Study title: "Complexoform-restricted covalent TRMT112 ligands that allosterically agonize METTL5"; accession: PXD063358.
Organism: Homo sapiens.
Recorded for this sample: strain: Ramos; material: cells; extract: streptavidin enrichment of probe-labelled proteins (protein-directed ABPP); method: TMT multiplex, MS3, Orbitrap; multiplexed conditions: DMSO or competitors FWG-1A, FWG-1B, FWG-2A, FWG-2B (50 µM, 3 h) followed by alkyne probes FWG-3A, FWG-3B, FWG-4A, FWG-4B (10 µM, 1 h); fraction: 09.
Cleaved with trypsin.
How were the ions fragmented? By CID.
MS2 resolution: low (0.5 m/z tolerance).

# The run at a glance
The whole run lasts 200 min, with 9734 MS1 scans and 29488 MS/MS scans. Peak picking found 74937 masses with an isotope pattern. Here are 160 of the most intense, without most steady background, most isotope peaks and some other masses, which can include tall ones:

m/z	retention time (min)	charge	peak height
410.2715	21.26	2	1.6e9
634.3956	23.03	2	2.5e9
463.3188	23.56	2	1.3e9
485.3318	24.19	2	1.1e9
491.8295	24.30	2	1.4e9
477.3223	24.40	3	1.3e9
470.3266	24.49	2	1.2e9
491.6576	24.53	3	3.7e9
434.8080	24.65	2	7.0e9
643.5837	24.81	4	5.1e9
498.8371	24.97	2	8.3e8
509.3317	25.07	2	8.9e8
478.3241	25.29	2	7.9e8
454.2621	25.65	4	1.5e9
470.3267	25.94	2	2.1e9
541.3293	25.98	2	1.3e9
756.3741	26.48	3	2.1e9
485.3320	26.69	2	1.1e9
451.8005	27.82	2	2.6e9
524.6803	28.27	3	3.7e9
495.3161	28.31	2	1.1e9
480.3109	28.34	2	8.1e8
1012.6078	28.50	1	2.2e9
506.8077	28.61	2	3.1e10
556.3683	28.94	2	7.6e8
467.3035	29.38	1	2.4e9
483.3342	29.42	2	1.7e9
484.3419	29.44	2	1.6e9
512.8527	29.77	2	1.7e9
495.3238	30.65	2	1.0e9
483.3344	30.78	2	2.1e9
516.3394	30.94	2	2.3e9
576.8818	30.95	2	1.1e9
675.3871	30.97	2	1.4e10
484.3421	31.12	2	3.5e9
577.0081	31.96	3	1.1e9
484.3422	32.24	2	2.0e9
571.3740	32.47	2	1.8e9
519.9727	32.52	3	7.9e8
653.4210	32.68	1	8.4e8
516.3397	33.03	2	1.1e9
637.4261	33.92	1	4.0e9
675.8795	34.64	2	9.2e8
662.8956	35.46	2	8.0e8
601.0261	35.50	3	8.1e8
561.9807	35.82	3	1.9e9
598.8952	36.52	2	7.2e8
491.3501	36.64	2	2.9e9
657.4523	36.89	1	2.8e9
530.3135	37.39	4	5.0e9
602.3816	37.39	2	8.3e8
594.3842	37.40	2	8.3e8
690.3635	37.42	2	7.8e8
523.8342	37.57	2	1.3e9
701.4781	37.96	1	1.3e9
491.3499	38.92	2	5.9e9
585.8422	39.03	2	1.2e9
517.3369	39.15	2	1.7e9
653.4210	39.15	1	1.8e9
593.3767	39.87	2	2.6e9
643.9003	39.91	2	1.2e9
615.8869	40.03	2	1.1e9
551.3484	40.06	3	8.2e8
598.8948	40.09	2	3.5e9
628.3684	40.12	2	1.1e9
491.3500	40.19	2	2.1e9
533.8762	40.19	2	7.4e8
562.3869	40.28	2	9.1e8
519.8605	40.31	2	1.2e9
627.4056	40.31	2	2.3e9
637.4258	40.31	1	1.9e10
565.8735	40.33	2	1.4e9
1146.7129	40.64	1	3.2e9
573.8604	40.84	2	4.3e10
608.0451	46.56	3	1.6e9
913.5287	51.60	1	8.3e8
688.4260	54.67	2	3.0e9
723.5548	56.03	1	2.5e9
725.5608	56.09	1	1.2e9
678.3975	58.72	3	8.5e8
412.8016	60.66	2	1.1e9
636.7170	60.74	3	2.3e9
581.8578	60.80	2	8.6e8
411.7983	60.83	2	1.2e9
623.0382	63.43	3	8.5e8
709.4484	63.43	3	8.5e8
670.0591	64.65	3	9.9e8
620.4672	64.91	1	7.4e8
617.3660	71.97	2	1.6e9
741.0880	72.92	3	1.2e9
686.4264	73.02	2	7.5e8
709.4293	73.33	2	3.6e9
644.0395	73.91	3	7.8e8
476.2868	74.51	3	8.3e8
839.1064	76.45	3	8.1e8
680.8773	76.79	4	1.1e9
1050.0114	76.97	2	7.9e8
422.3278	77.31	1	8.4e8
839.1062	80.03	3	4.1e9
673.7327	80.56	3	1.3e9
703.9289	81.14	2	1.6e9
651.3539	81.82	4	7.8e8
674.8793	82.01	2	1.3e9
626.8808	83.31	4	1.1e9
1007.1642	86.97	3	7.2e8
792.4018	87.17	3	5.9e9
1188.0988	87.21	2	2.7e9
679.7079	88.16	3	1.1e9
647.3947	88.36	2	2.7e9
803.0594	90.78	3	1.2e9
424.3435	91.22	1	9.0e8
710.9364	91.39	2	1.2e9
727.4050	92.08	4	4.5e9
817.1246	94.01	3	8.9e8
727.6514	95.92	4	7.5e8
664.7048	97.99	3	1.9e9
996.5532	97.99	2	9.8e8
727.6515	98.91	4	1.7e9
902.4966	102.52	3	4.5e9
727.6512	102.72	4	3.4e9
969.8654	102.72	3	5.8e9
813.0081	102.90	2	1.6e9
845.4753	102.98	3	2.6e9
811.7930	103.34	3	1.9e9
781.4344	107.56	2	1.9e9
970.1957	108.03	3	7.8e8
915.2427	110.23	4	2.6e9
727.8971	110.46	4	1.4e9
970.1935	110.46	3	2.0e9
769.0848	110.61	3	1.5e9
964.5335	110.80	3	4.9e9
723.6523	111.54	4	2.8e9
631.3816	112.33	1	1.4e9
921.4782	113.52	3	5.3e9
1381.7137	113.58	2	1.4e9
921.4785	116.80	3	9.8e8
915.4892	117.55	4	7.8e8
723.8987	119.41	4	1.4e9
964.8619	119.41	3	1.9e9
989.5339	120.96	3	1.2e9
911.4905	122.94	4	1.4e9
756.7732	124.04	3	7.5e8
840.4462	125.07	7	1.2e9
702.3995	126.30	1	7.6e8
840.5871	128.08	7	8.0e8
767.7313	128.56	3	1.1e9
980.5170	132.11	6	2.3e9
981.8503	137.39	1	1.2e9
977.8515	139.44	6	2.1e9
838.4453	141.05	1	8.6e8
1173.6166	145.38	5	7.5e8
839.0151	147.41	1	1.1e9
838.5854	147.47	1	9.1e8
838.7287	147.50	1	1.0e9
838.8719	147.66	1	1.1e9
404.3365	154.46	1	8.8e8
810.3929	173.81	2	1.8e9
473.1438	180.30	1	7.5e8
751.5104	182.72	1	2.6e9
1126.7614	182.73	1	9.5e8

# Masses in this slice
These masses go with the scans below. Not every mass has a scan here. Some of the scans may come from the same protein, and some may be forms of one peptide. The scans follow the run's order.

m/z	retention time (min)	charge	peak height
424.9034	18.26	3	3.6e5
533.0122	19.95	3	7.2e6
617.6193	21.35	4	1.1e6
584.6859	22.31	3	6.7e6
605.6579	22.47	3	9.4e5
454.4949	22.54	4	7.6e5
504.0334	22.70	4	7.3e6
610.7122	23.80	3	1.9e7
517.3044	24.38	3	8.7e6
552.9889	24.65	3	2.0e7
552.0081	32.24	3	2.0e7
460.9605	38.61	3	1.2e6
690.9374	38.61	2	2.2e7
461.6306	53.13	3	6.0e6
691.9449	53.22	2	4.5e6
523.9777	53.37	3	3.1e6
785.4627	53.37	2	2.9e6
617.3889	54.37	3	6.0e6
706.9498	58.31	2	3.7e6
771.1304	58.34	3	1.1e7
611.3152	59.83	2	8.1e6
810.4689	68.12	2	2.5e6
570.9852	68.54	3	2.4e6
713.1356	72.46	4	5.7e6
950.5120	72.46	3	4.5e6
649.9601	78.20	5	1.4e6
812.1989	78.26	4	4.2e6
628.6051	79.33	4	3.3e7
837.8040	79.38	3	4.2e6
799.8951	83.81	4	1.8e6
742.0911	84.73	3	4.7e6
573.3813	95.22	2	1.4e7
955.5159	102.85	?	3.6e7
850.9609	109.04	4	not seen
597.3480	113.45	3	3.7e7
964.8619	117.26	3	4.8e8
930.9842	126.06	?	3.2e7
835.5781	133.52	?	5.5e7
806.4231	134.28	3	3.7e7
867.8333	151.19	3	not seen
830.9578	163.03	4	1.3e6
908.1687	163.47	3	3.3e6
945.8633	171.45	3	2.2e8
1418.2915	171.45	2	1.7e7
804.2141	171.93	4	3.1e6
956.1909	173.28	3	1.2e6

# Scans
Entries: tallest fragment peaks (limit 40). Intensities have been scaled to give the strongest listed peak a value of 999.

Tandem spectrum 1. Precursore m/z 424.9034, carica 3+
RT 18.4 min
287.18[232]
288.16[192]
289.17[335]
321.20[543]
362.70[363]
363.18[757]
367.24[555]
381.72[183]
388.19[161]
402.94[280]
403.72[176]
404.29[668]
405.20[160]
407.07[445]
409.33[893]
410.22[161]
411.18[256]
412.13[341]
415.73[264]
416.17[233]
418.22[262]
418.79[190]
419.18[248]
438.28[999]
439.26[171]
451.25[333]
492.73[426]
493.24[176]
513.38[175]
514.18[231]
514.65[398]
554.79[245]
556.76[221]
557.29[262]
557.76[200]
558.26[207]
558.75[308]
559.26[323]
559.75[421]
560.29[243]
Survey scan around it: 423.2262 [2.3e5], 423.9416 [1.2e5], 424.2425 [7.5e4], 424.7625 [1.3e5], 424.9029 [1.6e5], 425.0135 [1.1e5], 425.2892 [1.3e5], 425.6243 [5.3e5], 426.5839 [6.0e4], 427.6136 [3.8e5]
Sequences that fit:
#1 (tmtpro)-LISGGHDNR - 85%
Source protein: WD repeat-containing protein 43 (WDR43, Q15061)
Peak labels: {"y2": 289.17, "y3": 404.29, "y3+i": 405.20, "b1": 418.22, "b7²⁺": 492.73, "b2-H2O": 513.38}

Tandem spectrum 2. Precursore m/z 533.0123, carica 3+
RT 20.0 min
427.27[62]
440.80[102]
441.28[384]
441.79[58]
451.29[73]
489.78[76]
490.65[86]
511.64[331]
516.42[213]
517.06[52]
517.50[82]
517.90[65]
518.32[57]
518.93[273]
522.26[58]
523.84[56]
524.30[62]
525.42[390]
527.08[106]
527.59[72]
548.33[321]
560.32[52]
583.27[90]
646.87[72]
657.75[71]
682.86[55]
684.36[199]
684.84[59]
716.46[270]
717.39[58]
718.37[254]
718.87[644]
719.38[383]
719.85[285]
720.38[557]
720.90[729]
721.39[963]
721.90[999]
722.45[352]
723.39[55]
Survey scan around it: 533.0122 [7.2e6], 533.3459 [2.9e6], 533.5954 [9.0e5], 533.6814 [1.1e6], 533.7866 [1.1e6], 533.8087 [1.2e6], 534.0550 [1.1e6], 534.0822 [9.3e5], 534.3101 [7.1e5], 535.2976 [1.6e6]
Sequences that fit:
#1 (tmtpro)-GSK(tmtpro)PAPK(tmtpro) - 95%
Source protein: Golgin subfamily A member 1 (GOLGA1, Q92805) (or a close relative)
Peak labels: {"b3²⁺": 441.28, "y1": 451.29, "b4²⁺": 489.78, "b5-H2O²⁺": 516.42, "b5²⁺": 525.42, "p-H2O³⁺": 527.08, "y2": 548.33, "y4": 716.46, "y4+i": 717.39}

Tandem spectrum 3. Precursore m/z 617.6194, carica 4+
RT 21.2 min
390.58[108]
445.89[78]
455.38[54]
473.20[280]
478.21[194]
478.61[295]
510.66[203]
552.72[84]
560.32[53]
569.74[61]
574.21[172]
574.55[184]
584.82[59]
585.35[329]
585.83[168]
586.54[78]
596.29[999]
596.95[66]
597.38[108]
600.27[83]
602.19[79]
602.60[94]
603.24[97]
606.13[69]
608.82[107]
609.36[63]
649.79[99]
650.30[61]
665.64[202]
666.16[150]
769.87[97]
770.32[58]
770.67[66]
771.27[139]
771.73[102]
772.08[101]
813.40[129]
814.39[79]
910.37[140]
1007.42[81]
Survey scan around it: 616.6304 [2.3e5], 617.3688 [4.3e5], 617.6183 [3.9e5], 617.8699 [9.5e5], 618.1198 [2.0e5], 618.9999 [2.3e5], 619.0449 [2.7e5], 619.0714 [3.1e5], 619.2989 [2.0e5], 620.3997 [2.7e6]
Sequences that fit:
#1 (tmtpro)-K(tmtpro)K(tmtpro)PPPPPPQDGPGSR - 99%
Source protein: E3 ubiquitin-protein ligase Jade-2 (JADE2, Q9NQC1)
Peak labels: {"y5": 473.20, "y11²⁺ or b7³⁺": 552.72, "b2²⁺": 585.35, "y13²⁺": 649.79, "y8": 813.40, "y8+i": 814.39, "y9": 910.37, "y10": 1007.42}

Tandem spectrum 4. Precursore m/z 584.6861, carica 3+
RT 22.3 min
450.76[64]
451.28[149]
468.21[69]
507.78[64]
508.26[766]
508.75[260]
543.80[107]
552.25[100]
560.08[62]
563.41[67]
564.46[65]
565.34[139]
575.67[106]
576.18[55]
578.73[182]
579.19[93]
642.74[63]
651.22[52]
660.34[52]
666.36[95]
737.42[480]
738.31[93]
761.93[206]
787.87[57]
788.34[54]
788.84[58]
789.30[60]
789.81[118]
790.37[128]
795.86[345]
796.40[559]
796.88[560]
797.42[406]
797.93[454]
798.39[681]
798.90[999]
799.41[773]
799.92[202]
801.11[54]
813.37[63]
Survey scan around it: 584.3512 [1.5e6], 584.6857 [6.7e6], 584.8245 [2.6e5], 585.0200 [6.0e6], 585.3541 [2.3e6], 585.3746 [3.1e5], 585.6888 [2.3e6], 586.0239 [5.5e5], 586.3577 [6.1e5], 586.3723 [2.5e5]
Sequences that fit:
#1 (tmtpro)-YK(tmtpro)DATNK(tmtpro) - 99%
Source protein: Stromal interaction molecule 2 (STIM2, Q9P246)
Peak labels: {"b2²⁺": 450.76, "y1": 451.28, "b1": 468.21, "b3²⁺": 508.26, "b4²⁺": 543.80, "y2": 565.34, "p-H2O³⁺": 578.73, "y3": 666.36, "y4": 737.42, "y4+i": 738.31}

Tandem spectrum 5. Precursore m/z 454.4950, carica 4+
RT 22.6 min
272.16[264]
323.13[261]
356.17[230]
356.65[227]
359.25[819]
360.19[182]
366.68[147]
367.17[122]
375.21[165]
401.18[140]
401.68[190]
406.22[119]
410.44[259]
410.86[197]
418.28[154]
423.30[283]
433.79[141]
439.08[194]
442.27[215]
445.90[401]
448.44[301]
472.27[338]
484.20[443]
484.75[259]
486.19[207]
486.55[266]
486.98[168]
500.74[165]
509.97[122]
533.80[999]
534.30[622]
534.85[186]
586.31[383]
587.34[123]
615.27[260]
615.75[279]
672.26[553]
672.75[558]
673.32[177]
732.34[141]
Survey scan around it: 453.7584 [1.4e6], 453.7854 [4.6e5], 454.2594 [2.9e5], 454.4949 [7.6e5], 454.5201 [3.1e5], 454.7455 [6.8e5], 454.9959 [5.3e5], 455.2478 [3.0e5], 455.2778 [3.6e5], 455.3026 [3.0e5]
Sequences that fit:
#1 (tmtpro)-HPGHYAVYNLSPR - 99%
Source protein: Cyclin-G-associated kinase (GAK, O14976)
Peak labels: {"y2": 272.16, "y3": 359.25, "y3+i": 360.19, "y6²⁺": 375.21, "b1": 442.27, "y4": 472.27, "b6²⁺": 484.20, "b7²⁺": 533.80, "y5": 586.31, "y5+i": 587.34, "b8²⁺": 615.27, "b9²⁺": 672.75}

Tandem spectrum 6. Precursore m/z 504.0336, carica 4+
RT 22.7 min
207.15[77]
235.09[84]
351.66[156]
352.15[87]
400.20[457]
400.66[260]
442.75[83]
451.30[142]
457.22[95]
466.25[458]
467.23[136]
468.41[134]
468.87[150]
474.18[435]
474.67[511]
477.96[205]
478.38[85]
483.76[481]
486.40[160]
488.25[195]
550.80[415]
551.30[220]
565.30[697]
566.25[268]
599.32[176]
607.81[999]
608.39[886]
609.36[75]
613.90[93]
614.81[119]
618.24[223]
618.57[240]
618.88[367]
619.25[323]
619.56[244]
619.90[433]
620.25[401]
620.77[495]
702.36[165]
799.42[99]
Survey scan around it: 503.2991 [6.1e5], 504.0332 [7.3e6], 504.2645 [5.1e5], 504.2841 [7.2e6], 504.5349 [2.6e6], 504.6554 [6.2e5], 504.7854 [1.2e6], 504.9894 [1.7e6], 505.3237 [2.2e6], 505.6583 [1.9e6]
Sequences that fit:
#1 (tmtpro)-K(tmtpro)FSENPHVYQR - 99%
Source protein: RNA/RNP complex-1-interacting phosphatase (DUSP11, O75319)
Peak labels: {"y5³⁺": 235.09, "y5²⁺": 351.66, "y6²⁺": 400.20, "b2²⁺": 442.75, "y7²⁺": 457.22, "y3": 466.25, "y3+i": 467.23, "b7³⁺": 483.76, "b3²⁺": 486.40, "b4²⁺": 550.80, "y4": 565.30, "y4+i": 566.25, "b5²⁺": 607.81, "b10³⁺": 613.90, "y5": 702.36, "y6": 799.42}

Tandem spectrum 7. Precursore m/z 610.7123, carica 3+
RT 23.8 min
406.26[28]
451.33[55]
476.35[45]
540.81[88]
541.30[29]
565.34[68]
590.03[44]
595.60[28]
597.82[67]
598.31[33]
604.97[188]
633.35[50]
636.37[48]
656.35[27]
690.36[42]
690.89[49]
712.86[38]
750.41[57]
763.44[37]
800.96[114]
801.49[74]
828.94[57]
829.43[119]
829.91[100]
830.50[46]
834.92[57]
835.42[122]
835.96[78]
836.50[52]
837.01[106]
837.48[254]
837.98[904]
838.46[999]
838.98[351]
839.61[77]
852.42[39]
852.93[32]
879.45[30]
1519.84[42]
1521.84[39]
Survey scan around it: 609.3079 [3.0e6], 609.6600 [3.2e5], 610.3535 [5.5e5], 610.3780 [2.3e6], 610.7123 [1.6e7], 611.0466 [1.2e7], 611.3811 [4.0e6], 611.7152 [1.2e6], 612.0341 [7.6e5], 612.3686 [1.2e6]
Sequences that fit:
#1 (tmtpro)-TLK(tmtpro)ENANK(tmtpro) - 90%
Source protein: S-methyl-5'-thioadenosine phosphorylase (MTAP, Q13126)
Peak labels: {"b1": 406.26, "y1": 451.33, "b3²⁺": 476.35, "b4²⁺": 540.81, "y2": 565.34, "b5²⁺": 597.82, "p-H2O³⁺": 604.97, "b6²⁺": 633.35, "y3": 636.37, "y6²⁺": 656.35, "b7²⁺": 690.36, "y7²⁺": 712.86, "y4": 750.41, "y5": 879.45}

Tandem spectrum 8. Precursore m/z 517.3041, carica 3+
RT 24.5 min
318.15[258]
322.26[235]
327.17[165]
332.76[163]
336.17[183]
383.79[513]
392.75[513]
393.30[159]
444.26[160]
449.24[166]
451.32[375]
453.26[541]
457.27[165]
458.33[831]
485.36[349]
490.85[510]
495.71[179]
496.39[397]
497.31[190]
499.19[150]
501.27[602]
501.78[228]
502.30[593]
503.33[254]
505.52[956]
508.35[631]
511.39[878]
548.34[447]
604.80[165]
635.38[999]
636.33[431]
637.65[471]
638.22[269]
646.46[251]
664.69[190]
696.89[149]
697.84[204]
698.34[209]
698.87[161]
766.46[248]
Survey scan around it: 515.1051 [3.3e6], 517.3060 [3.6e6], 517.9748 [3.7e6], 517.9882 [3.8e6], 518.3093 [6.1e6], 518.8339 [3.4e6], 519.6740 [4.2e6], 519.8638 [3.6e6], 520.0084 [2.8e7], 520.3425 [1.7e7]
Sequences that fit:
#1 (tmtpro)-QHTIMPSK(tmtpro) - 98%
Source protein: S-methyl-5'-thioadenosine phosphorylase (MTAP, Q13126)
Peak labels: {"b3²⁺": 336.17, "y4²⁺": 383.79, "b4²⁺": 392.75, "y1": 451.32, "b5²⁺": 458.33, "y6²⁺": 490.85, "p-H2O³⁺": 511.39, "y3": 635.38, "y3+i": 636.33, "y4": 766.46}

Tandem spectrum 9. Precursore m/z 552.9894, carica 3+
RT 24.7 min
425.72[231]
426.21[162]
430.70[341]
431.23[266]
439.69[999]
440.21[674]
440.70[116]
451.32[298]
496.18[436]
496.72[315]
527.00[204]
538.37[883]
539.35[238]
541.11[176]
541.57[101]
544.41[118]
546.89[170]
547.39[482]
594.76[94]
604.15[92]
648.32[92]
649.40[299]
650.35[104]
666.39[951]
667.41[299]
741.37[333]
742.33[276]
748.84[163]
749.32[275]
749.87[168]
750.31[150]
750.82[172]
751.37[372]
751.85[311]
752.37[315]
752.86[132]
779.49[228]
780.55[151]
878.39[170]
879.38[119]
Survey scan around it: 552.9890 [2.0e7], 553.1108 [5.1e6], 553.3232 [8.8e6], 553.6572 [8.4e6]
Sequences that fit: no confident match

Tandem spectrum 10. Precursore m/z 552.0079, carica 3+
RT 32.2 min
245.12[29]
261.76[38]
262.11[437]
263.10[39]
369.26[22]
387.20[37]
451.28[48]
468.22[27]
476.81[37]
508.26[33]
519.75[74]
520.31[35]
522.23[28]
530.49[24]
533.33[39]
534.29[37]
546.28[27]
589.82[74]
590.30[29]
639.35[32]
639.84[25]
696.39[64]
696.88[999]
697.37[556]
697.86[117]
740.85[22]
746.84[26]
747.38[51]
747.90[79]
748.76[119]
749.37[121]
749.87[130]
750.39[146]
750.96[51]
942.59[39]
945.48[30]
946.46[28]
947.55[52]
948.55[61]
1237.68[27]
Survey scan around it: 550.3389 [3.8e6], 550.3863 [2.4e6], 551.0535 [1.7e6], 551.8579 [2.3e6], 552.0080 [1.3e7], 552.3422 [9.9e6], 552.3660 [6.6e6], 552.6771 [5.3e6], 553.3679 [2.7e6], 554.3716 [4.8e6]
Sequences that fit:
#1 (tmtpro)-K(tmtpro)TNLIVDSR - 99%
Source protein: TRAF-interacting protein with FHA domain-containing protein A (TIFA, Q96CG3)
Peak labels: {"y2-NH3": 245.12, "y2": 262.11, "b1²⁺": 369.26, "b3²⁺": 476.81, "b4²⁺": 533.33, "b5²⁺": 589.82, "b6²⁺": 639.35, "b7²⁺": 696.88}

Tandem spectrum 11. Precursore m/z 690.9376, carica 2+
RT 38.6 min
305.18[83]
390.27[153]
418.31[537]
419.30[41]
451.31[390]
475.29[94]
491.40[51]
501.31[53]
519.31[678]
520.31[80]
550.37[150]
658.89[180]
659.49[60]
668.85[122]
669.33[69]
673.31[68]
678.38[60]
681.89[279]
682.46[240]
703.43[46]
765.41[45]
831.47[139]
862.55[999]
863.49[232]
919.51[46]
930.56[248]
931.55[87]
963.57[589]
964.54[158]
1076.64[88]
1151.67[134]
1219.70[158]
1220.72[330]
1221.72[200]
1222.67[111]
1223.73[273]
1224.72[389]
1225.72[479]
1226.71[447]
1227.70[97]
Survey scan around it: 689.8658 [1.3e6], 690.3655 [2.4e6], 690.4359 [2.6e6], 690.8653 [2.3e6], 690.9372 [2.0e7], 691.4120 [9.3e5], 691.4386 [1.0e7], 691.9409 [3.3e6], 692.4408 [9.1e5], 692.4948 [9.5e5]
Sequences that fit:
#1 (tmtpro)-LTPSQVK(tmtpro) - 95%
Source protein: C-myc promoter-binding protein (DENND4A, Q7Z401) (or a close relative)
Peak labels: {"a1": 390.27, "b1": 418.31, "b1+i": 419.30, "y1": 451.31, "a2": 491.40, "b2-H2O": 501.31, "b2": 519.31, "b2+i": 520.31, "y2": 550.37, "y3": 678.38, "p-H2O²⁺": 681.89, "b4": 703.43, "y4": 765.41, "b5": 831.47, "y5": 862.55, "y5+i": 863.49, "b6": 930.56, "b6+i": 931.55, "y6": 963.57, "y6+i": 964.54}

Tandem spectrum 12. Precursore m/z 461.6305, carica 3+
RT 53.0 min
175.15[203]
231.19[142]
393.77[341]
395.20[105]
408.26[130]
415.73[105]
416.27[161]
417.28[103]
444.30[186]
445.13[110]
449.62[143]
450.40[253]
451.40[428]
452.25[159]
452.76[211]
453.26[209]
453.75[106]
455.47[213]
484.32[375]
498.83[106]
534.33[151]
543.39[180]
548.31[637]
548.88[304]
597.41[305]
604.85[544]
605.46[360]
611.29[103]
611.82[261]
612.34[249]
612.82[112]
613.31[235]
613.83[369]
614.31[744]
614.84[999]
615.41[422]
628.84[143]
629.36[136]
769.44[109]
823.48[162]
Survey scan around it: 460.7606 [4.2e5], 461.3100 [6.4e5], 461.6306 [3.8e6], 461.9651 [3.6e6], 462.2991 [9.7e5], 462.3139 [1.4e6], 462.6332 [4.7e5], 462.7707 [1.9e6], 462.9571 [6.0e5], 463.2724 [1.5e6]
Sequences that fit:
#1 (tmtpro)-RVPELPVIR - 99%
Source protein: Lipid droplet-associated hydrolase (LDAH, Q9H6V9)
Peak labels: {"y1": 175.15, "b1²⁺": 231.19, "b4²⁺": 393.77, "b5²⁺": 450.40, "y4": 484.32, "b6²⁺": 498.83, "b2-NH3": 543.39, "b7²⁺": 548.31, "y5": 597.41, "b8²⁺": 604.85, "a3": 629.36, "y7": 823.48}

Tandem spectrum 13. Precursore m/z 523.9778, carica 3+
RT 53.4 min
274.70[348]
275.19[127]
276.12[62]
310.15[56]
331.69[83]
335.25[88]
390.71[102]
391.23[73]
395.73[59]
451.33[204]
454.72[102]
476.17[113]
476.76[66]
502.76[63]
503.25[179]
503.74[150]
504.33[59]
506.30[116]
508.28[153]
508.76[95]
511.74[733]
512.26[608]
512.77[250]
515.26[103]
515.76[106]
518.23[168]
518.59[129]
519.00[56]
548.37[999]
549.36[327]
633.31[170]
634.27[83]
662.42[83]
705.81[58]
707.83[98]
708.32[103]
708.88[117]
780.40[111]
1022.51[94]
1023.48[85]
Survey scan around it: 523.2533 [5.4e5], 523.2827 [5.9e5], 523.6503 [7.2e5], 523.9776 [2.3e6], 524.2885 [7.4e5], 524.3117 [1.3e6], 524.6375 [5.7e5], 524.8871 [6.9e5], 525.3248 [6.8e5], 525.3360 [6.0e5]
Sequences that fit:
#1 (tmtpro)-SAGLFQNPK(tmtpro) - 99%
Source protein: Copper chaperone for superoxide dismutase (CCS, O14618)
Peak labels: {"y2²⁺": 274.70, "y3²⁺": 331.69, "b5²⁺": 390.71, "y4²⁺": 395.73, "y1": 451.33, "b6²⁺": 454.72, "b7-H2O²⁺": 502.76, "b7²⁺": 511.74, "p-H2O³⁺": 518.23, "y2": 548.37, "y2+i": 549.36, "b4": 633.31, "b4+i": 634.27, "y3": 662.42, "b5": 780.40, "b7": 1022.51}

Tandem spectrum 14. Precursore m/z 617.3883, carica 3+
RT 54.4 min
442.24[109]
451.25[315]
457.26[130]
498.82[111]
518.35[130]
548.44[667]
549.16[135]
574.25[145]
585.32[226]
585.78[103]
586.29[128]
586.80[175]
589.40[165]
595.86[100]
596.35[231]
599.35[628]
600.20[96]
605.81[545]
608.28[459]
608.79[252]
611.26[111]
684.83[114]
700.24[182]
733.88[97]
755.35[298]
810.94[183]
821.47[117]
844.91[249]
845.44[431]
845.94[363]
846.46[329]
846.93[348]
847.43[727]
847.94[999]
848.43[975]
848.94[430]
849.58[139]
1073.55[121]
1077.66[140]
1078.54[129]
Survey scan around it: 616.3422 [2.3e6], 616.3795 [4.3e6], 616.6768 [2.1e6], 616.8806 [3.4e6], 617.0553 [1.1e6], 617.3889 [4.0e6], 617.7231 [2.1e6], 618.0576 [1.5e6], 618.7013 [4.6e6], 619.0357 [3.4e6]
Sequences that fit:
#1 (tmtpro)-TAYDVLK(tmtpro)K(tmtpro) - 99%
Source protein: C-myc promoter-binding protein (DENND4A, Q7Z401)
Peak labels: {"y1": 451.25, "y3²⁺": 498.82, "y4²⁺": 548.44, "y5²⁺": 605.81, "b4": 755.35}

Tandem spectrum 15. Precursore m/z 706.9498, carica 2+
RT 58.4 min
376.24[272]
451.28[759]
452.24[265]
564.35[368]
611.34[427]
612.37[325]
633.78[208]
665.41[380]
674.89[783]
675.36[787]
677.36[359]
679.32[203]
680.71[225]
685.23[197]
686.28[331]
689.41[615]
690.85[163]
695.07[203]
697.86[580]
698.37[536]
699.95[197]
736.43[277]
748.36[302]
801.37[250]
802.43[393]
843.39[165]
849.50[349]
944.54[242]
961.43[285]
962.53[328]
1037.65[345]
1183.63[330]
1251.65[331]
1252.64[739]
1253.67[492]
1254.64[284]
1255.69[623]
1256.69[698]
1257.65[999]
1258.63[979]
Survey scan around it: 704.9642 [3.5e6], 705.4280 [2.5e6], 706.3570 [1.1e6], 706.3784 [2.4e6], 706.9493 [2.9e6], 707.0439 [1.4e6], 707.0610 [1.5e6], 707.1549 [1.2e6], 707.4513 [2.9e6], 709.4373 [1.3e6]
Sequences that fit:
#1 (tmtpro)-ASTLATLK(tmtpro) - 99%
Source protein: Period circadian protein homolog 2 (PER2, O15055)
Peak labels: {"b1": 376.24, "y1": 451.28, "y1+i": 452.24, "y2": 564.35, "y3": 665.41, "b4": 677.36, "p-H2O²⁺": 697.86, "y4": 736.43, "b5": 748.36, "y5": 849.50, "b7-H2O": 944.54, "b7": 962.53, "y7": 1037.65}

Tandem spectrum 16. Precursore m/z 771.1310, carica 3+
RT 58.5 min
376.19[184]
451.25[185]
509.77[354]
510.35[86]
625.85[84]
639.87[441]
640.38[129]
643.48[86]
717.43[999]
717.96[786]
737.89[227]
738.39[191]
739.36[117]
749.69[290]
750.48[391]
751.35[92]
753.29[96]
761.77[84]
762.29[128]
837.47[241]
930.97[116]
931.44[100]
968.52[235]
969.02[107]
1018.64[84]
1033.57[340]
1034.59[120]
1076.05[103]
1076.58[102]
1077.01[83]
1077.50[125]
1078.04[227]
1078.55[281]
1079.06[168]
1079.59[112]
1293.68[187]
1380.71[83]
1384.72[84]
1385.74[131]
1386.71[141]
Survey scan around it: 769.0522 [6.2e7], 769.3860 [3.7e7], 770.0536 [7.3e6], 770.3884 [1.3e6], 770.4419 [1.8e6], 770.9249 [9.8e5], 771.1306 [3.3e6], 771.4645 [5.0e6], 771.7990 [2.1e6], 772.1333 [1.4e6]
Sequences that fit:
#1 (tmtpro)-APLK(tmtpro)PYPVSPSDK(tmtpro) - 99%
Source protein: Isoleucine--tRNA ligase, cytoplasmic (IARS1, P41252)
Peak labels: {"b1": 376.19, "y1": 451.25, "b4²⁺": 509.77, "b6²⁺": 639.87, "b8²⁺": 737.89, "y4": 750.48, "y4+i": 751.35, "y5": 837.47, "b12²⁺": 930.97, "y12²⁺": 968.52, "b4": 1018.64, "y7": 1033.57, "y7+i": 1034.59, "y9": 1293.68}

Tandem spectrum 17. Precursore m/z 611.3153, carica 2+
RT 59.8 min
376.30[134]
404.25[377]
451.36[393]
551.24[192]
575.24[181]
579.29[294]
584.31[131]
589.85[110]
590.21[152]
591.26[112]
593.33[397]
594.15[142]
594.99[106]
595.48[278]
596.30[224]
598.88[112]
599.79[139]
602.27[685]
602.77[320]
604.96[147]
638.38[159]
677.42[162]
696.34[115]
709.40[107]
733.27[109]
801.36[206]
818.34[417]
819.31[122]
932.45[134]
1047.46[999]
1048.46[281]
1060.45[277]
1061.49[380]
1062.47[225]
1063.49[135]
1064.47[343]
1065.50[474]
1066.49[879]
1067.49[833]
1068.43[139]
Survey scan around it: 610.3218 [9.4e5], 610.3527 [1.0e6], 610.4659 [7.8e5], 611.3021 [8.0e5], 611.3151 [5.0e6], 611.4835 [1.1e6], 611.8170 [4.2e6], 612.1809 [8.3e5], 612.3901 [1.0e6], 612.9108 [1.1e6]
Sequences that fit:
#1 (tmtpro)-VFSYMDR - 99%
Source protein: Antigen peptide transporter 2 (TAP2, Q03519)
Peak labels: {"a1": 376.30, "b1": 404.25, "b2": 551.24, "y4": 584.31, "p-H2O²⁺": 602.27, "b3": 638.38, "b4": 801.36, "y6": 818.34, "y6+i": 819.31, "b5": 932.45, "b6": 1047.46, "b6+i": 1048.46}

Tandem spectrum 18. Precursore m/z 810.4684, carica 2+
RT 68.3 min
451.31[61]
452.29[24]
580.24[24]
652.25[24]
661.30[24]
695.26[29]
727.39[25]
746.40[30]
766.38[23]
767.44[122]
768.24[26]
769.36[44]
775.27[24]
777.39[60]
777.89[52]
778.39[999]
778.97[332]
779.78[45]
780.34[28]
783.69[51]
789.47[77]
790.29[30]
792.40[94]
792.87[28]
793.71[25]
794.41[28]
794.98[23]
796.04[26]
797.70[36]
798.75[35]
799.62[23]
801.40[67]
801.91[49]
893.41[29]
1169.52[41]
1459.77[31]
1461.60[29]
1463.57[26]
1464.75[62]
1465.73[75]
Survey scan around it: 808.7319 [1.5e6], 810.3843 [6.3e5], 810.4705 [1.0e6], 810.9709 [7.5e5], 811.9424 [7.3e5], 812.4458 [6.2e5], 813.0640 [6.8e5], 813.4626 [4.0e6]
Sequences that fit:
#1 (tmtpro)-TM(ox)VQLFEK(tmtpro) - 90%
Source protein: Signal recognition particle receptor subunit alpha (SRPRA, P08240)
Peak labels: {"y1": 451.31, "y1+i": 452.29, "y2": 580.24, "b3": 652.25, "y3": 727.39, "b4": 780.34, "p-H2O²⁺": 801.40, "b5": 893.41, "b7": 1169.52}

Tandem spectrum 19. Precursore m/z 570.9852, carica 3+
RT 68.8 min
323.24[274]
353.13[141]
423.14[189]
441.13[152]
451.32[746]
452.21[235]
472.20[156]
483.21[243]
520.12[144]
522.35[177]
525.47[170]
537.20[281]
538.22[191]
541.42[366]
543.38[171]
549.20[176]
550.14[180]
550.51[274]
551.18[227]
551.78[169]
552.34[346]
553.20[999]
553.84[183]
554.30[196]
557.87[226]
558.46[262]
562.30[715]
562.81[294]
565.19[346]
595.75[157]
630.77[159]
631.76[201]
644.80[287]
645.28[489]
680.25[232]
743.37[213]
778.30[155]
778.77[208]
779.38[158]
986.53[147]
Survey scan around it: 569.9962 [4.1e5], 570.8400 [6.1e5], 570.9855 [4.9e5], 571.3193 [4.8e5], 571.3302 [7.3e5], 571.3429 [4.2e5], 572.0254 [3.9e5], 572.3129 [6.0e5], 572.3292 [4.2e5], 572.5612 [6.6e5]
Sequences that fit: unknown

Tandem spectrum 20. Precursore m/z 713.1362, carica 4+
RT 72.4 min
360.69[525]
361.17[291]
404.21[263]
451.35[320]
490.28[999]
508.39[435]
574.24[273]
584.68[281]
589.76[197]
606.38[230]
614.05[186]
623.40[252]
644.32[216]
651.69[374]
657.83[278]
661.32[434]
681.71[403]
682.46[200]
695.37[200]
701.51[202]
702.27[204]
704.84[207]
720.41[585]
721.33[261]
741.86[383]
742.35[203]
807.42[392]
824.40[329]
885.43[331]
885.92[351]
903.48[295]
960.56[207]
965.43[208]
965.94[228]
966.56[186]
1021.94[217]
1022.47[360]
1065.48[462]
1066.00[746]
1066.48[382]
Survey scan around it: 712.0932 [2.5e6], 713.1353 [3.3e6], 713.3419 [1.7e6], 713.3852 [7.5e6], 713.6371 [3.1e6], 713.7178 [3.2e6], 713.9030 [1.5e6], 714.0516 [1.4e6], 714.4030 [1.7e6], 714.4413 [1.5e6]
Sequences that fit:
#1 (tmtpro)-WK(tmtpro)GDNSSVSSLC(cam)ISPDGK(tmtpro) - 90%
Source protein: WD repeat-containing protein 43 (WDR43, Q15061)
Peak labels: {"y4²⁺": 360.69, "y5²⁺": 404.21, "y1": 451.35, "y2": 508.39, "y3-NH3": 606.38, "y3": 623.40, "y4": 720.41, "y4+i": 721.33, "b8²⁺": 741.86, "y5": 807.42, "b11²⁺": 885.92, "y6-NH3": 903.48, "b12²⁺": 965.94, "b13²⁺": 1022.47, "b14²⁺": 1066.00}

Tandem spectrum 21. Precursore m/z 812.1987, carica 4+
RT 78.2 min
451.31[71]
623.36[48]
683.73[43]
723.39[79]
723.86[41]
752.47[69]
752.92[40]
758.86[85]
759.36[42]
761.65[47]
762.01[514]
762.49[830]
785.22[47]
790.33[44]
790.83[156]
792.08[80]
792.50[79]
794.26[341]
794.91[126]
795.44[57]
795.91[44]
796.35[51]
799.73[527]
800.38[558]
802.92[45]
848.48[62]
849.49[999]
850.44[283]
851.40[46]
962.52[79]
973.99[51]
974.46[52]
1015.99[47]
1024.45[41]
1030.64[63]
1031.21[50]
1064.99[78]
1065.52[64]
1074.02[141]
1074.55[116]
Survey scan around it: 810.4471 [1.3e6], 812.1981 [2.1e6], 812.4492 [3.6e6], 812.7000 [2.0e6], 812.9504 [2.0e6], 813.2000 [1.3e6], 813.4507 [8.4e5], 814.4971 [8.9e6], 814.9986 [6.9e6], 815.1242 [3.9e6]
Sequences that fit:
#1 (tmtpro)-YK(tmtpro)GGTC(cam)AVAAPFDTVHIPEATK(tmtpro) - 99%
Source protein: tRNA (uracil-5-)-methyltransferase homolog A (TRMT2A, Q8IZ69)
Peak labels: {"y1": 451.31, "y3": 623.36, "y4": 752.47, "b9²⁺": 758.86, "b16³⁺": 762.49, "b10²⁺": 794.91, "b17³⁺": 799.73, "y5": 849.49, "y5+i": 850.44, "y6": 962.52, "b13²⁺": 973.99, "b14²⁺": 1024.45, "b15²⁺": 1074.02}

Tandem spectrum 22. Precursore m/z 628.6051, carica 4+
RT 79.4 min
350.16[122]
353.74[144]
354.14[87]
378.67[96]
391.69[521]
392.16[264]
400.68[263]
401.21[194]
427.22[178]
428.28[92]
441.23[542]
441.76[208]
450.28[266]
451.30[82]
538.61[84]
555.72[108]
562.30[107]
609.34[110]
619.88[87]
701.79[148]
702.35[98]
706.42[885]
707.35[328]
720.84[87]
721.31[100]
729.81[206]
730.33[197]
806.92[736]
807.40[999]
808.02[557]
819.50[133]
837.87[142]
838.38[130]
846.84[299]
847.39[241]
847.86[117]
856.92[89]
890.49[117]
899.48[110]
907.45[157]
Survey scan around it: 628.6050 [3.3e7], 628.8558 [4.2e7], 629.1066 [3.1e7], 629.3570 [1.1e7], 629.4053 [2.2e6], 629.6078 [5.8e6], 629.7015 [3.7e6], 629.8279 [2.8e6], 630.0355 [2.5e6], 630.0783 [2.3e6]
Sequences that fit:
#1 (tmtpro)-GVTHTVPIYEGYALPHAILR - 99%
Source protein: Actin, cytoplasmic 2 (ACTG1, P63261) (or a close relative)
Peak labels: {"b4²⁺": 350.16, "y6²⁺": 353.74, "b5²⁺": 400.68, "y3": 401.21, "b6²⁺": 450.28, "y10²⁺ or b8²⁺": 555.72, "b3": 562.30, "y5": 609.34, "y12²⁺ or b10²⁺": 701.79, "y6": 706.42, "y6+i": 707.35, "b11²⁺": 729.81, "y14²⁺": 807.40, "y7": 819.50, "b13²⁺": 846.84, "y15²⁺": 856.92, "y8": 890.49, "b6": 899.48, "y16²⁺": 907.45}

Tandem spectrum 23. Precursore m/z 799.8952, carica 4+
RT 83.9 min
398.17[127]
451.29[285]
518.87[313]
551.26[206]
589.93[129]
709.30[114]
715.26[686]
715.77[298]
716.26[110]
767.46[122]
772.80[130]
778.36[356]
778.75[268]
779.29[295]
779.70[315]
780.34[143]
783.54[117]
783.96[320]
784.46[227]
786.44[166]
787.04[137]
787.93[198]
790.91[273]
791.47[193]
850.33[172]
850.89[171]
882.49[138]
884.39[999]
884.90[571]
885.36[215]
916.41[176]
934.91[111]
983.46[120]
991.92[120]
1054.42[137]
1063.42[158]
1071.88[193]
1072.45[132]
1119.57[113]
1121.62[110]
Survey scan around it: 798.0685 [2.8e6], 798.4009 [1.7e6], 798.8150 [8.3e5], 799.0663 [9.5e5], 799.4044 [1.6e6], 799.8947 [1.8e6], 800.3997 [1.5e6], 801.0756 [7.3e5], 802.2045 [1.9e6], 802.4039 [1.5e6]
Sequences that fit:
#1 (tmtpro)-VM(ox)PFSTAC(cam)NTPLSNFESHQNYK(tmtpro) - 90%
Source protein: Isoleucine--tRNA ligase, cytoplasmic (IARS1, P41252)
Peak labels: {"y1": 451.29, "b2": 551.26, "y15³⁺": 715.26, "a4": 767.46, "y10²⁺": 779.70, "b5": 882.49, "y12²⁺": 884.39, "y13²⁺": 934.91, "b6": 983.46, "y14²⁺": 991.92, "b7": 1054.42, "y15²⁺": 1071.88}

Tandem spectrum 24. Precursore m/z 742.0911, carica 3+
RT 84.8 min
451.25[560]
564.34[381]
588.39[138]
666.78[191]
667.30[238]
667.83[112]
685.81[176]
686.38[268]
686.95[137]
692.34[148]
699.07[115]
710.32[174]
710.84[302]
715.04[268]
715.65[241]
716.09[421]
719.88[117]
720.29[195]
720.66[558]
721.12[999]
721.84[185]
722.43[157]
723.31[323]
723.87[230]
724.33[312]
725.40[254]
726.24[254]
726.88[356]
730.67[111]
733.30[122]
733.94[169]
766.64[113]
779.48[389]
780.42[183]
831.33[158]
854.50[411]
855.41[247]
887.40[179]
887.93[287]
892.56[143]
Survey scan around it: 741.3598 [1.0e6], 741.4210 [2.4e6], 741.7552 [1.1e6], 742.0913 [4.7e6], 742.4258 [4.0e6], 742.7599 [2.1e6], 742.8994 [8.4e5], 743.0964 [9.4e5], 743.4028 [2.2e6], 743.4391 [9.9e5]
Sequences that fit:
#1 (tmtpro)-IAVHEPSFM(ox)ISQLK(tmtpro) - 99%
Source protein: Stromal interaction molecule 2 (STIM2, Q9P246)
Peak labels: {"y1": 451.25, "y2": 564.34, "b3": 588.39, "b9²⁺": 667.30, "y9²⁺": 686.38, "y3": 692.34, "b10²⁺": 723.31, "y4": 779.48, "y4+i": 780.42, "b5": 854.50, "b5+i": 855.41, "b13²⁺": 887.93, "y5": 892.56}

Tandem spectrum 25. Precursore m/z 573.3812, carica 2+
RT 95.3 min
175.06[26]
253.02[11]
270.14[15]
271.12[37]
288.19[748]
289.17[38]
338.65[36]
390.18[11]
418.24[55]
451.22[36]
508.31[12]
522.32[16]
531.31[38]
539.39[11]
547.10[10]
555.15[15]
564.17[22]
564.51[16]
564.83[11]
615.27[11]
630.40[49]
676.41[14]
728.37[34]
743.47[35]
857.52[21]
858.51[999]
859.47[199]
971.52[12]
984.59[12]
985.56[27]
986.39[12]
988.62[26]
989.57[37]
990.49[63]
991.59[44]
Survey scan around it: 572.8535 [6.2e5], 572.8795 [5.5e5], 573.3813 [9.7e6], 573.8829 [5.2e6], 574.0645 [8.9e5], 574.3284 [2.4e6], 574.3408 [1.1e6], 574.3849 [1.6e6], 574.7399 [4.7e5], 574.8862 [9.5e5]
Sequences that fit:
#1 (tmtpro)-ILVLDLR - 65%
#2 (tmtpro)-IIVLDLR - 35%
Source protein: Leucine-rich repeat-containing protein 40 (LRRC40, Q9H9A6) (or a close relative)
Peak labels for the leading candidate: {"y1": 175.06, "y2-H2O": 270.14, "y2-NH3": 271.12, "y2": 288.19, "b1": 418.24, "b2": 531.31, "b3": 630.40, "y6": 728.37, "b4": 743.47, "b5": 858.51, "b5+i": 859.47}

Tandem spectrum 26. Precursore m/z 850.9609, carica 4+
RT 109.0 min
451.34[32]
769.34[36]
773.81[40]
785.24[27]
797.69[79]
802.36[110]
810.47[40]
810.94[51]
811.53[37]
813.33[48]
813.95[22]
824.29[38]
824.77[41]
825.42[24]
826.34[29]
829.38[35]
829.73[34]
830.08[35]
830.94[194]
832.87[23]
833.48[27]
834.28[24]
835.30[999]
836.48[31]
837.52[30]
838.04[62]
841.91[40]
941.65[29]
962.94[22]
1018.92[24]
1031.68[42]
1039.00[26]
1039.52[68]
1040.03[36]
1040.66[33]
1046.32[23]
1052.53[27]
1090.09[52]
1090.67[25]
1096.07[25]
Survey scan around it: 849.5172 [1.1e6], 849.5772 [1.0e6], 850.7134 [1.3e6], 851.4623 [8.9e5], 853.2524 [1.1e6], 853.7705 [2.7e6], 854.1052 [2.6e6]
Sequences that fit: no reliable match

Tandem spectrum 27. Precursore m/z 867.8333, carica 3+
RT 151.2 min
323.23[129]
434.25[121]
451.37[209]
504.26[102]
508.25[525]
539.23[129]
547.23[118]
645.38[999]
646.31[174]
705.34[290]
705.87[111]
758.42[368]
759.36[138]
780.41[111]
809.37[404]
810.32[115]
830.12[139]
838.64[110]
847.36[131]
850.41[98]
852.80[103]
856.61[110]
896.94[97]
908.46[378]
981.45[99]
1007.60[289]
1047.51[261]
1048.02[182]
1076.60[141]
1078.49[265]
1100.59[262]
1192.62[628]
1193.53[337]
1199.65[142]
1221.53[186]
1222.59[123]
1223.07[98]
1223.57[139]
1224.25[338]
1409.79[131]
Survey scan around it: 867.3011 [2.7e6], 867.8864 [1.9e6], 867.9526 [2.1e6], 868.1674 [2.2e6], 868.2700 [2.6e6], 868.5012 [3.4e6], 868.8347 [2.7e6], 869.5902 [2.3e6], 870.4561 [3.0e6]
Sequences that fit:
#1 (tmtpro)-ELFDVVANPLVNDLIHGK(tmtpro) - 99%
Source protein: Kinesin-like protein KIF23 (KIF23, Q02241)
Peak labels: {"y3²⁺": 323.23, "b1": 434.25, "y1": 451.37, "b6²⁺": 504.26, "y2": 508.25, "b2": 547.23, "y3": 645.38, "y3+i": 646.31, "y10²⁺": 705.34, "y4": 758.42, "y4+i": 759.36, "b4": 809.37, "b4+i": 810.32, "y13-H2O²⁺": 838.64, "y13²⁺": 847.36, "y14²⁺": 896.94, "b5": 908.46, "b6": 1007.60, "b16²⁺": 1047.51, "b7": 1078.49, "y7": 1100.59, "b8": 1192.62, "b8+i": 1193.53, "y8": 1199.65, "y10": 1409.79}

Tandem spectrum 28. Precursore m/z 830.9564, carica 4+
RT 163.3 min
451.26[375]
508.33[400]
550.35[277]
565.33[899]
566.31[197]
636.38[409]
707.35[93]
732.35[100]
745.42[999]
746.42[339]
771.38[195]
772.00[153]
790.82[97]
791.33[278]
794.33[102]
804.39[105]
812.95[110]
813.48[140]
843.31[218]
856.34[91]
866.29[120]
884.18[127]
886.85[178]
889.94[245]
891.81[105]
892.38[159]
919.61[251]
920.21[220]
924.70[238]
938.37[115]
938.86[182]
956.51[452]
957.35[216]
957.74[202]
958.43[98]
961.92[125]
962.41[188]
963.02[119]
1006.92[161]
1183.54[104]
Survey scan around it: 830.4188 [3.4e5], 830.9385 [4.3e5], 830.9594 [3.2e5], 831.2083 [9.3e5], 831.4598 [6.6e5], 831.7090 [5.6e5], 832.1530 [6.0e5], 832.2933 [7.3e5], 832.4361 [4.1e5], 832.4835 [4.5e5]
Sequences that fit:
#1 (tmtpro)-AQLQPNPPAQLANYEFDVLISAAGGK(tmtpro) - 90%
Source protein: [F-actin]-monooxygenase MICAL1 (MICAL1, Q8TDZ2)
Peak labels: {"y1": 451.26, "y2": 508.33, "y3": 565.33, "y3+i": 566.31, "y4": 636.38, "y5": 707.35, "b4": 745.42, "b4+i": 746.42, "y6": 794.33, "b6": 956.51, "b6+i": 957.35}

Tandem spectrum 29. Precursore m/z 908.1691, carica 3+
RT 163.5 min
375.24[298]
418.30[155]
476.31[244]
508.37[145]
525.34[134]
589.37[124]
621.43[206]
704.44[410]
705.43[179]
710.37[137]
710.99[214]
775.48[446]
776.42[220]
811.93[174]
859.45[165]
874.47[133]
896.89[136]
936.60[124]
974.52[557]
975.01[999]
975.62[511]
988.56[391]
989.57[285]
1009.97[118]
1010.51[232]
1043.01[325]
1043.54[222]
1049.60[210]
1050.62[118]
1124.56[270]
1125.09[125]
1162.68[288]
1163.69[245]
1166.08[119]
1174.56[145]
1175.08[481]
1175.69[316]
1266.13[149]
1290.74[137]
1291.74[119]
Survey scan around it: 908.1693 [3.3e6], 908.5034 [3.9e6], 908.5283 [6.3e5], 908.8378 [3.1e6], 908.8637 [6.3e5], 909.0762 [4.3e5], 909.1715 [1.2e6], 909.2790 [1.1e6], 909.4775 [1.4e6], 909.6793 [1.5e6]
Sequences that fit:
#1 (tmtpro)-IYLNQLLQEDSLNVADLTSLR - 99%
Source protein: Proteasome activator complex subunit 2 (PSME2, Q9UL46)
Peak labels: {"y3": 375.24, "b1": 418.30, "y4": 476.31, "b6²⁺": 525.34, "y5": 589.37, "y6": 704.44, "y6+i": 705.43, "b9²⁺": 710.37, "y7": 775.48, "y7+i": 776.42, "b11²⁺": 811.93, "y8": 874.47, "b5": 936.60, "b14²⁺": 975.01, "y9": 988.56, "y9+i": 989.57, "b15²⁺": 1010.51, "b6": 1049.60, "b6+i": 1050.62, "b17²⁺": 1124.56, "b7": 1162.68, "b7+i": 1163.69, "b18²⁺": 1175.08, "b8": 1290.74, "b8+i": 1291.74}

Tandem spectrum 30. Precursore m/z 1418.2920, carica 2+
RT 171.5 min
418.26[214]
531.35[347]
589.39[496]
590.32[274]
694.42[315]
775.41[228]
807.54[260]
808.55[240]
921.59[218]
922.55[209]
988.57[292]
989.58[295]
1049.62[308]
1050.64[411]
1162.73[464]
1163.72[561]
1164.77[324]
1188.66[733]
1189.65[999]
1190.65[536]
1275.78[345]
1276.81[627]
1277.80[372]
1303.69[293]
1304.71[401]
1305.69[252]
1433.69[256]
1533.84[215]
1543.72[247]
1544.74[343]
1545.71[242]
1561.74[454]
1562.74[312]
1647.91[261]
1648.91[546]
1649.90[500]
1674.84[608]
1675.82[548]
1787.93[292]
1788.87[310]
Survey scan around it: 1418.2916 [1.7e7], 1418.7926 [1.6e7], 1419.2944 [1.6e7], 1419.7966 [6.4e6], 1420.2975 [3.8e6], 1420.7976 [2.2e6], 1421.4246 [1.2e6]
Against scan 29, the neutral mass is about 113.08 Da heavier. Recurring here: scan 29's b1, y5, y7 and y9. Shifted by that mass: that scan's b5 to 1049.62 (b6 here), b6 to 1162.73 (b7 here), b7 to 1275.78 (b8 here).
Sequences that fit:
#1 (tmtpro)-IIYLNQLLQEDSLNVADLTSLR - 99%
Source protein: Proteasome activator complex subunit 2 (PSME2, Q9UL46)
Peak labels: {"b1": 418.26, "b2": 531.35, "y5": 589.39, "b3": 694.42, "y7": 775.41, "b4": 807.54, "b5": 921.59, "y9": 988.57, "b6": 1049.62, "b7": 1162.73, "y11": 1188.66, "b8": 1275.78, "y12": 1303.69, "y14-NH3": 1543.72, "b11": 1647.91}

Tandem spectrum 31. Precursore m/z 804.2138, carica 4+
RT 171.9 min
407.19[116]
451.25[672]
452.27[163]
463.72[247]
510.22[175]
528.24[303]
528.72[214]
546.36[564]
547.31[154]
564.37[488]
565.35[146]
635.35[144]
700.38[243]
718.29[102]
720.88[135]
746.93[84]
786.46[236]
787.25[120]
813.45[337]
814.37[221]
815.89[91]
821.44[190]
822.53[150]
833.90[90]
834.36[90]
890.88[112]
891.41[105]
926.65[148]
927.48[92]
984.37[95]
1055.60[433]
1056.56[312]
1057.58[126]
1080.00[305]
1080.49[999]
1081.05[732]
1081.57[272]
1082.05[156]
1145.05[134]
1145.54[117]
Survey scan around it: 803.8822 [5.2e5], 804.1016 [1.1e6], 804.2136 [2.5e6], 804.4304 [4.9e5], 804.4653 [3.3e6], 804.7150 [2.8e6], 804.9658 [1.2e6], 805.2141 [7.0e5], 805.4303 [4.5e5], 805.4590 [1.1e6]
Sequences that fit:
#1 (tmtpro)-LQPGLLEPSELQGLGALEATAWALK(tmtpro) - 90%
Source protein: [F-actin]-monooxygenase MICAL1 (MICAL1, Q8TDZ2)
Peak labels: {"y1": 451.25, "y1+i": 452.27, "b7²⁺ or b2-H2O": 528.24, "b2 or y2-H2O": 546.36, "y2": 564.37, "y2+i": 565.35, "y3": 635.35, "b4": 700.38, "b5": 813.45, "b5+i": 814.37, "y4": 821.44, "b13²⁺": 833.90, "b6": 926.65, "b6+i": 927.48, "b7": 1055.60, "b7+i": 1056.56, "y18²⁺": 1080.49, "y19²⁺": 1145.05}

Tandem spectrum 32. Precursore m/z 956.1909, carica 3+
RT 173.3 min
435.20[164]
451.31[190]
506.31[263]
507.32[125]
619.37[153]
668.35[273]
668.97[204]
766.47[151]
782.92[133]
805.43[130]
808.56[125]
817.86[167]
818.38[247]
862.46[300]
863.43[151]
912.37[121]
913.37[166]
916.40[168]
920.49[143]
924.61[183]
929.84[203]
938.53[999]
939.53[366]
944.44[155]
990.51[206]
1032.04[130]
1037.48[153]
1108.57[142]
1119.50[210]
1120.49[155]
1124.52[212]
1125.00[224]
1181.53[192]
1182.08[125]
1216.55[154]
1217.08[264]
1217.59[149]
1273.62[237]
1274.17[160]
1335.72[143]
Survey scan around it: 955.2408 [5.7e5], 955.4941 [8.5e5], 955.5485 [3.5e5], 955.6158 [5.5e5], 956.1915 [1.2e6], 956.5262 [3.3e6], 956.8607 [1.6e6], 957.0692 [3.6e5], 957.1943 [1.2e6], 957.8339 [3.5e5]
Sequences that fit:
#1 (tmtpro)-VNTFSALANIDLALEQGDALALFR - 99%
Source protein: Ras GTPase-activating-like protein IQGAP1 (IQGAP1, P46940)
Peak labels: {"y3": 435.20, "y4": 506.31, "y5 or b3": 619.37, "b4 or y14²⁺": 766.47, "b12²⁺": 782.92, "y7": 805.43, "b13²⁺": 817.86, "y8": 862.46, "y8+i": 863.43, "b6": 924.61, "b15²⁺": 938.53, "y9": 990.51, "b17²⁺": 1032.04, "b7": 1037.48, "b8": 1108.57, "y10": 1119.50, "y10+i": 1120.49, "y21²⁺ or b19²⁺": 1124.52, "b21²⁺": 1216.55, "b10": 1335.72}

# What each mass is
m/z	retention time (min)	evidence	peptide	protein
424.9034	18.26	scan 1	(tmtpro)-LISGGHDNR	WDR43
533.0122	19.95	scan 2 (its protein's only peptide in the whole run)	(tmtpro)-GSK(tmtpro)PAPK(tmtpro)	GOLGA1 (or a close relative) (rests on one peptide)
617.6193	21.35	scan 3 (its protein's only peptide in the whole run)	(tmtpro)-K(tmtpro)K(tmtpro)PPPPPPQDGPGSR	JADE2 (rests on one peptide)
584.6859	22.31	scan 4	(tmtpro)-YK(tmtpro)DATNK(tmtpro)	STIM2
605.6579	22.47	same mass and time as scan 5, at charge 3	(tmtpro)-HPGHYAVYNLSPR	GAK
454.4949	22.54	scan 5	(tmtpro)-HPGHYAVYNLSPR	GAK
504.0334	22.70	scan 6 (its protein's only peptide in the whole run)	(tmtpro)-K(tmtpro)FSENPHVYQR	DUSP11 (rests on one peptide)
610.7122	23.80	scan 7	(tmtpro)-TLK(tmtpro)ENANK(tmtpro)	MTAP
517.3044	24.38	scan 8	(tmtpro)-QHTIMPSK(tmtpro)	MTAP
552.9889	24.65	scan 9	not assigned	-
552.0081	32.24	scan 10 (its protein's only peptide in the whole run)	(tmtpro)-K(tmtpro)TNLIVDSR	TIFA (rests on one peptide)
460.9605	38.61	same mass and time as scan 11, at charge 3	(tmtpro)-LTPSQVK(tmtpro)	DENND4A (or a close relative)
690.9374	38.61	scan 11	(tmtpro)-LTPSQVK(tmtpro)	DENND4A (or a close relative)
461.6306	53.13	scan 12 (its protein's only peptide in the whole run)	(tmtpro)-RVPELPVIR	LDAH (rests on one peptide)
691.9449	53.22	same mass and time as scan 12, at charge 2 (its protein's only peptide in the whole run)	(tmtpro)-RVPELPVIR	LDAH (rests on one peptide)
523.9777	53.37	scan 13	(tmtpro)-SAGLFQNPK(tmtpro)	CCS
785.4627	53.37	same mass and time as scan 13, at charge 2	(tmtpro)-SAGLFQNPK(tmtpro)	CCS
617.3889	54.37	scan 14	(tmtpro)-TAYDVLK(tmtpro)K(tmtpro)	DENND4A
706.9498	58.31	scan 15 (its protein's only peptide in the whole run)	(tmtpro)-ASTLATLK(tmtpro)	PER2 (rests on one peptide)
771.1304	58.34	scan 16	(tmtpro)-APLK(tmtpro)PYPVSPSDK(tmtpro)	IARS1
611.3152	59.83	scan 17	(tmtpro)-VFSYMDR	TAP2
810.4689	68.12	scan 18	(tmtpro)-TM(ox)VQLFEK(tmtpro)	SRPRA
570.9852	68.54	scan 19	not assigned	-
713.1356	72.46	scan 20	(tmtpro)-WK(tmtpro)GDNSSVSSLC(cam)ISPDGK(tmtpro)	WDR43
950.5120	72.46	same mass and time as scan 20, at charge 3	(tmtpro)-WK(tmtpro)GDNSSVSSLC(cam)ISPDGK(tmtpro)	WDR43
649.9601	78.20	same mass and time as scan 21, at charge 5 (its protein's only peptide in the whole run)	(tmtpro)-YK(tmtpro)GGTC(cam)AVAAPFDTVHIPEATK(tmtpro)	TRMT2A (rests on one peptide)
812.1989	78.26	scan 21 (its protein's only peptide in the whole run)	(tmtpro)-YK(tmtpro)GGTC(cam)AVAAPFDTVHIPEATK(tmtpro)	TRMT2A (rests on one peptide)
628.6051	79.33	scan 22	(tmtpro)-GVTHTVPIYEGYALPHAILR	ACTG1 (or a close relative)
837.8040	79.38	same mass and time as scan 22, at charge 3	(tmtpro)-GVTHTVPIYEGYALPHAILR	ACTG1 (or a close relative)
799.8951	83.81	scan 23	(tmtpro)-VM(ox)PFSTAC(cam)NTPLSNFESHQNYK(tmtpro)	IARS1
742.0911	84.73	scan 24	(tmtpro)-IAVHEPSFM(ox)ISQLK(tmtpro)	STIM2
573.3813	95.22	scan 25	(tmtpro)-ILVLDLR (I or L uncertain)	LRRC40 (or a close relative)
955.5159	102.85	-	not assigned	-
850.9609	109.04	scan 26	not assigned	-
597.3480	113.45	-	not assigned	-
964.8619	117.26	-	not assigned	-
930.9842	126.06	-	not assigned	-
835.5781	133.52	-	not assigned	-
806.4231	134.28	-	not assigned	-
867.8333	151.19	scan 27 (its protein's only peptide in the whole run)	(tmtpro)-ELFDVVANPLVNDLIHGK(tmtpro)	KIF23 (rests on one peptide)
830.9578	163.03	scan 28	(tmtpro)-AQLQPNPPAQLANYEFDVLISAAGGK(tmtpro)	MICAL1
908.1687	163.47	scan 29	(tmtpro)-IYLNQLLQEDSLNVADLTSLR	PSME2
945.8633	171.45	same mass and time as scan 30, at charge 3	(tmtpro)-IIYLNQLLQEDSLNVADLTSLR	PSME2
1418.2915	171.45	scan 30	(tmtpro)-IIYLNQLLQEDSLNVADLTSLR	PSME2
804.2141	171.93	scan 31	(tmtpro)-LQPGLLEPSELQGLGALEATAWALK(tmtpro)	MICAL1
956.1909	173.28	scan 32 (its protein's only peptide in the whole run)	(tmtpro)-VNTFSALANIDLALEQGDALALFR	IQGAP1 (rests on one peptide)

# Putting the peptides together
- Scans 1 and 20: 2 peptides of WD repeat-containing protein 43 (WDR43, Q15061). These scans cover residues 120-128 and 164-181 of its 677 residues.
- Scans 4 and 24: 2 peptides of Stromal interaction molecule 2 (STIM2, Q9P246). These scans cover residues 102-108 and 171-184 of its 746 residues.
- Scans 7 and 8: 2 peptides of S-methyl-5'-thioadenosine phosphorylase (MTAP, Q13126). These scans cover residues 64-71 and 239-246 of its 283 residues.
- Scans 11 and 14: 2 peptides of C-myc promoter-binding protein (DENND4A, Q7Z401). These scans cover residues 792-799 and 1832-1838 of its 1863 residues. 1 of the peptides could also come from a close relative.
- Scans 16 and 23: 2 peptides of Isoleucine--tRNA ligase, cytoplasmic (IARS1, P41252). These scans cover residues 178-199 and 1039-1051 of its 1262 residues.
- Scans 28 and 31: 2 peptides of [F-actin]-monooxygenase MICAL1 (MICAL1, Q8TDZ2). These scans cover residues 196-221 and 550-574 of its 1067 residues.
- Scans 29 and 30: 2 peptides of Proteasome activator complex subunit 2 (PSME2, Q9UL46). These scans cover residues 40-61 of its 239 residues.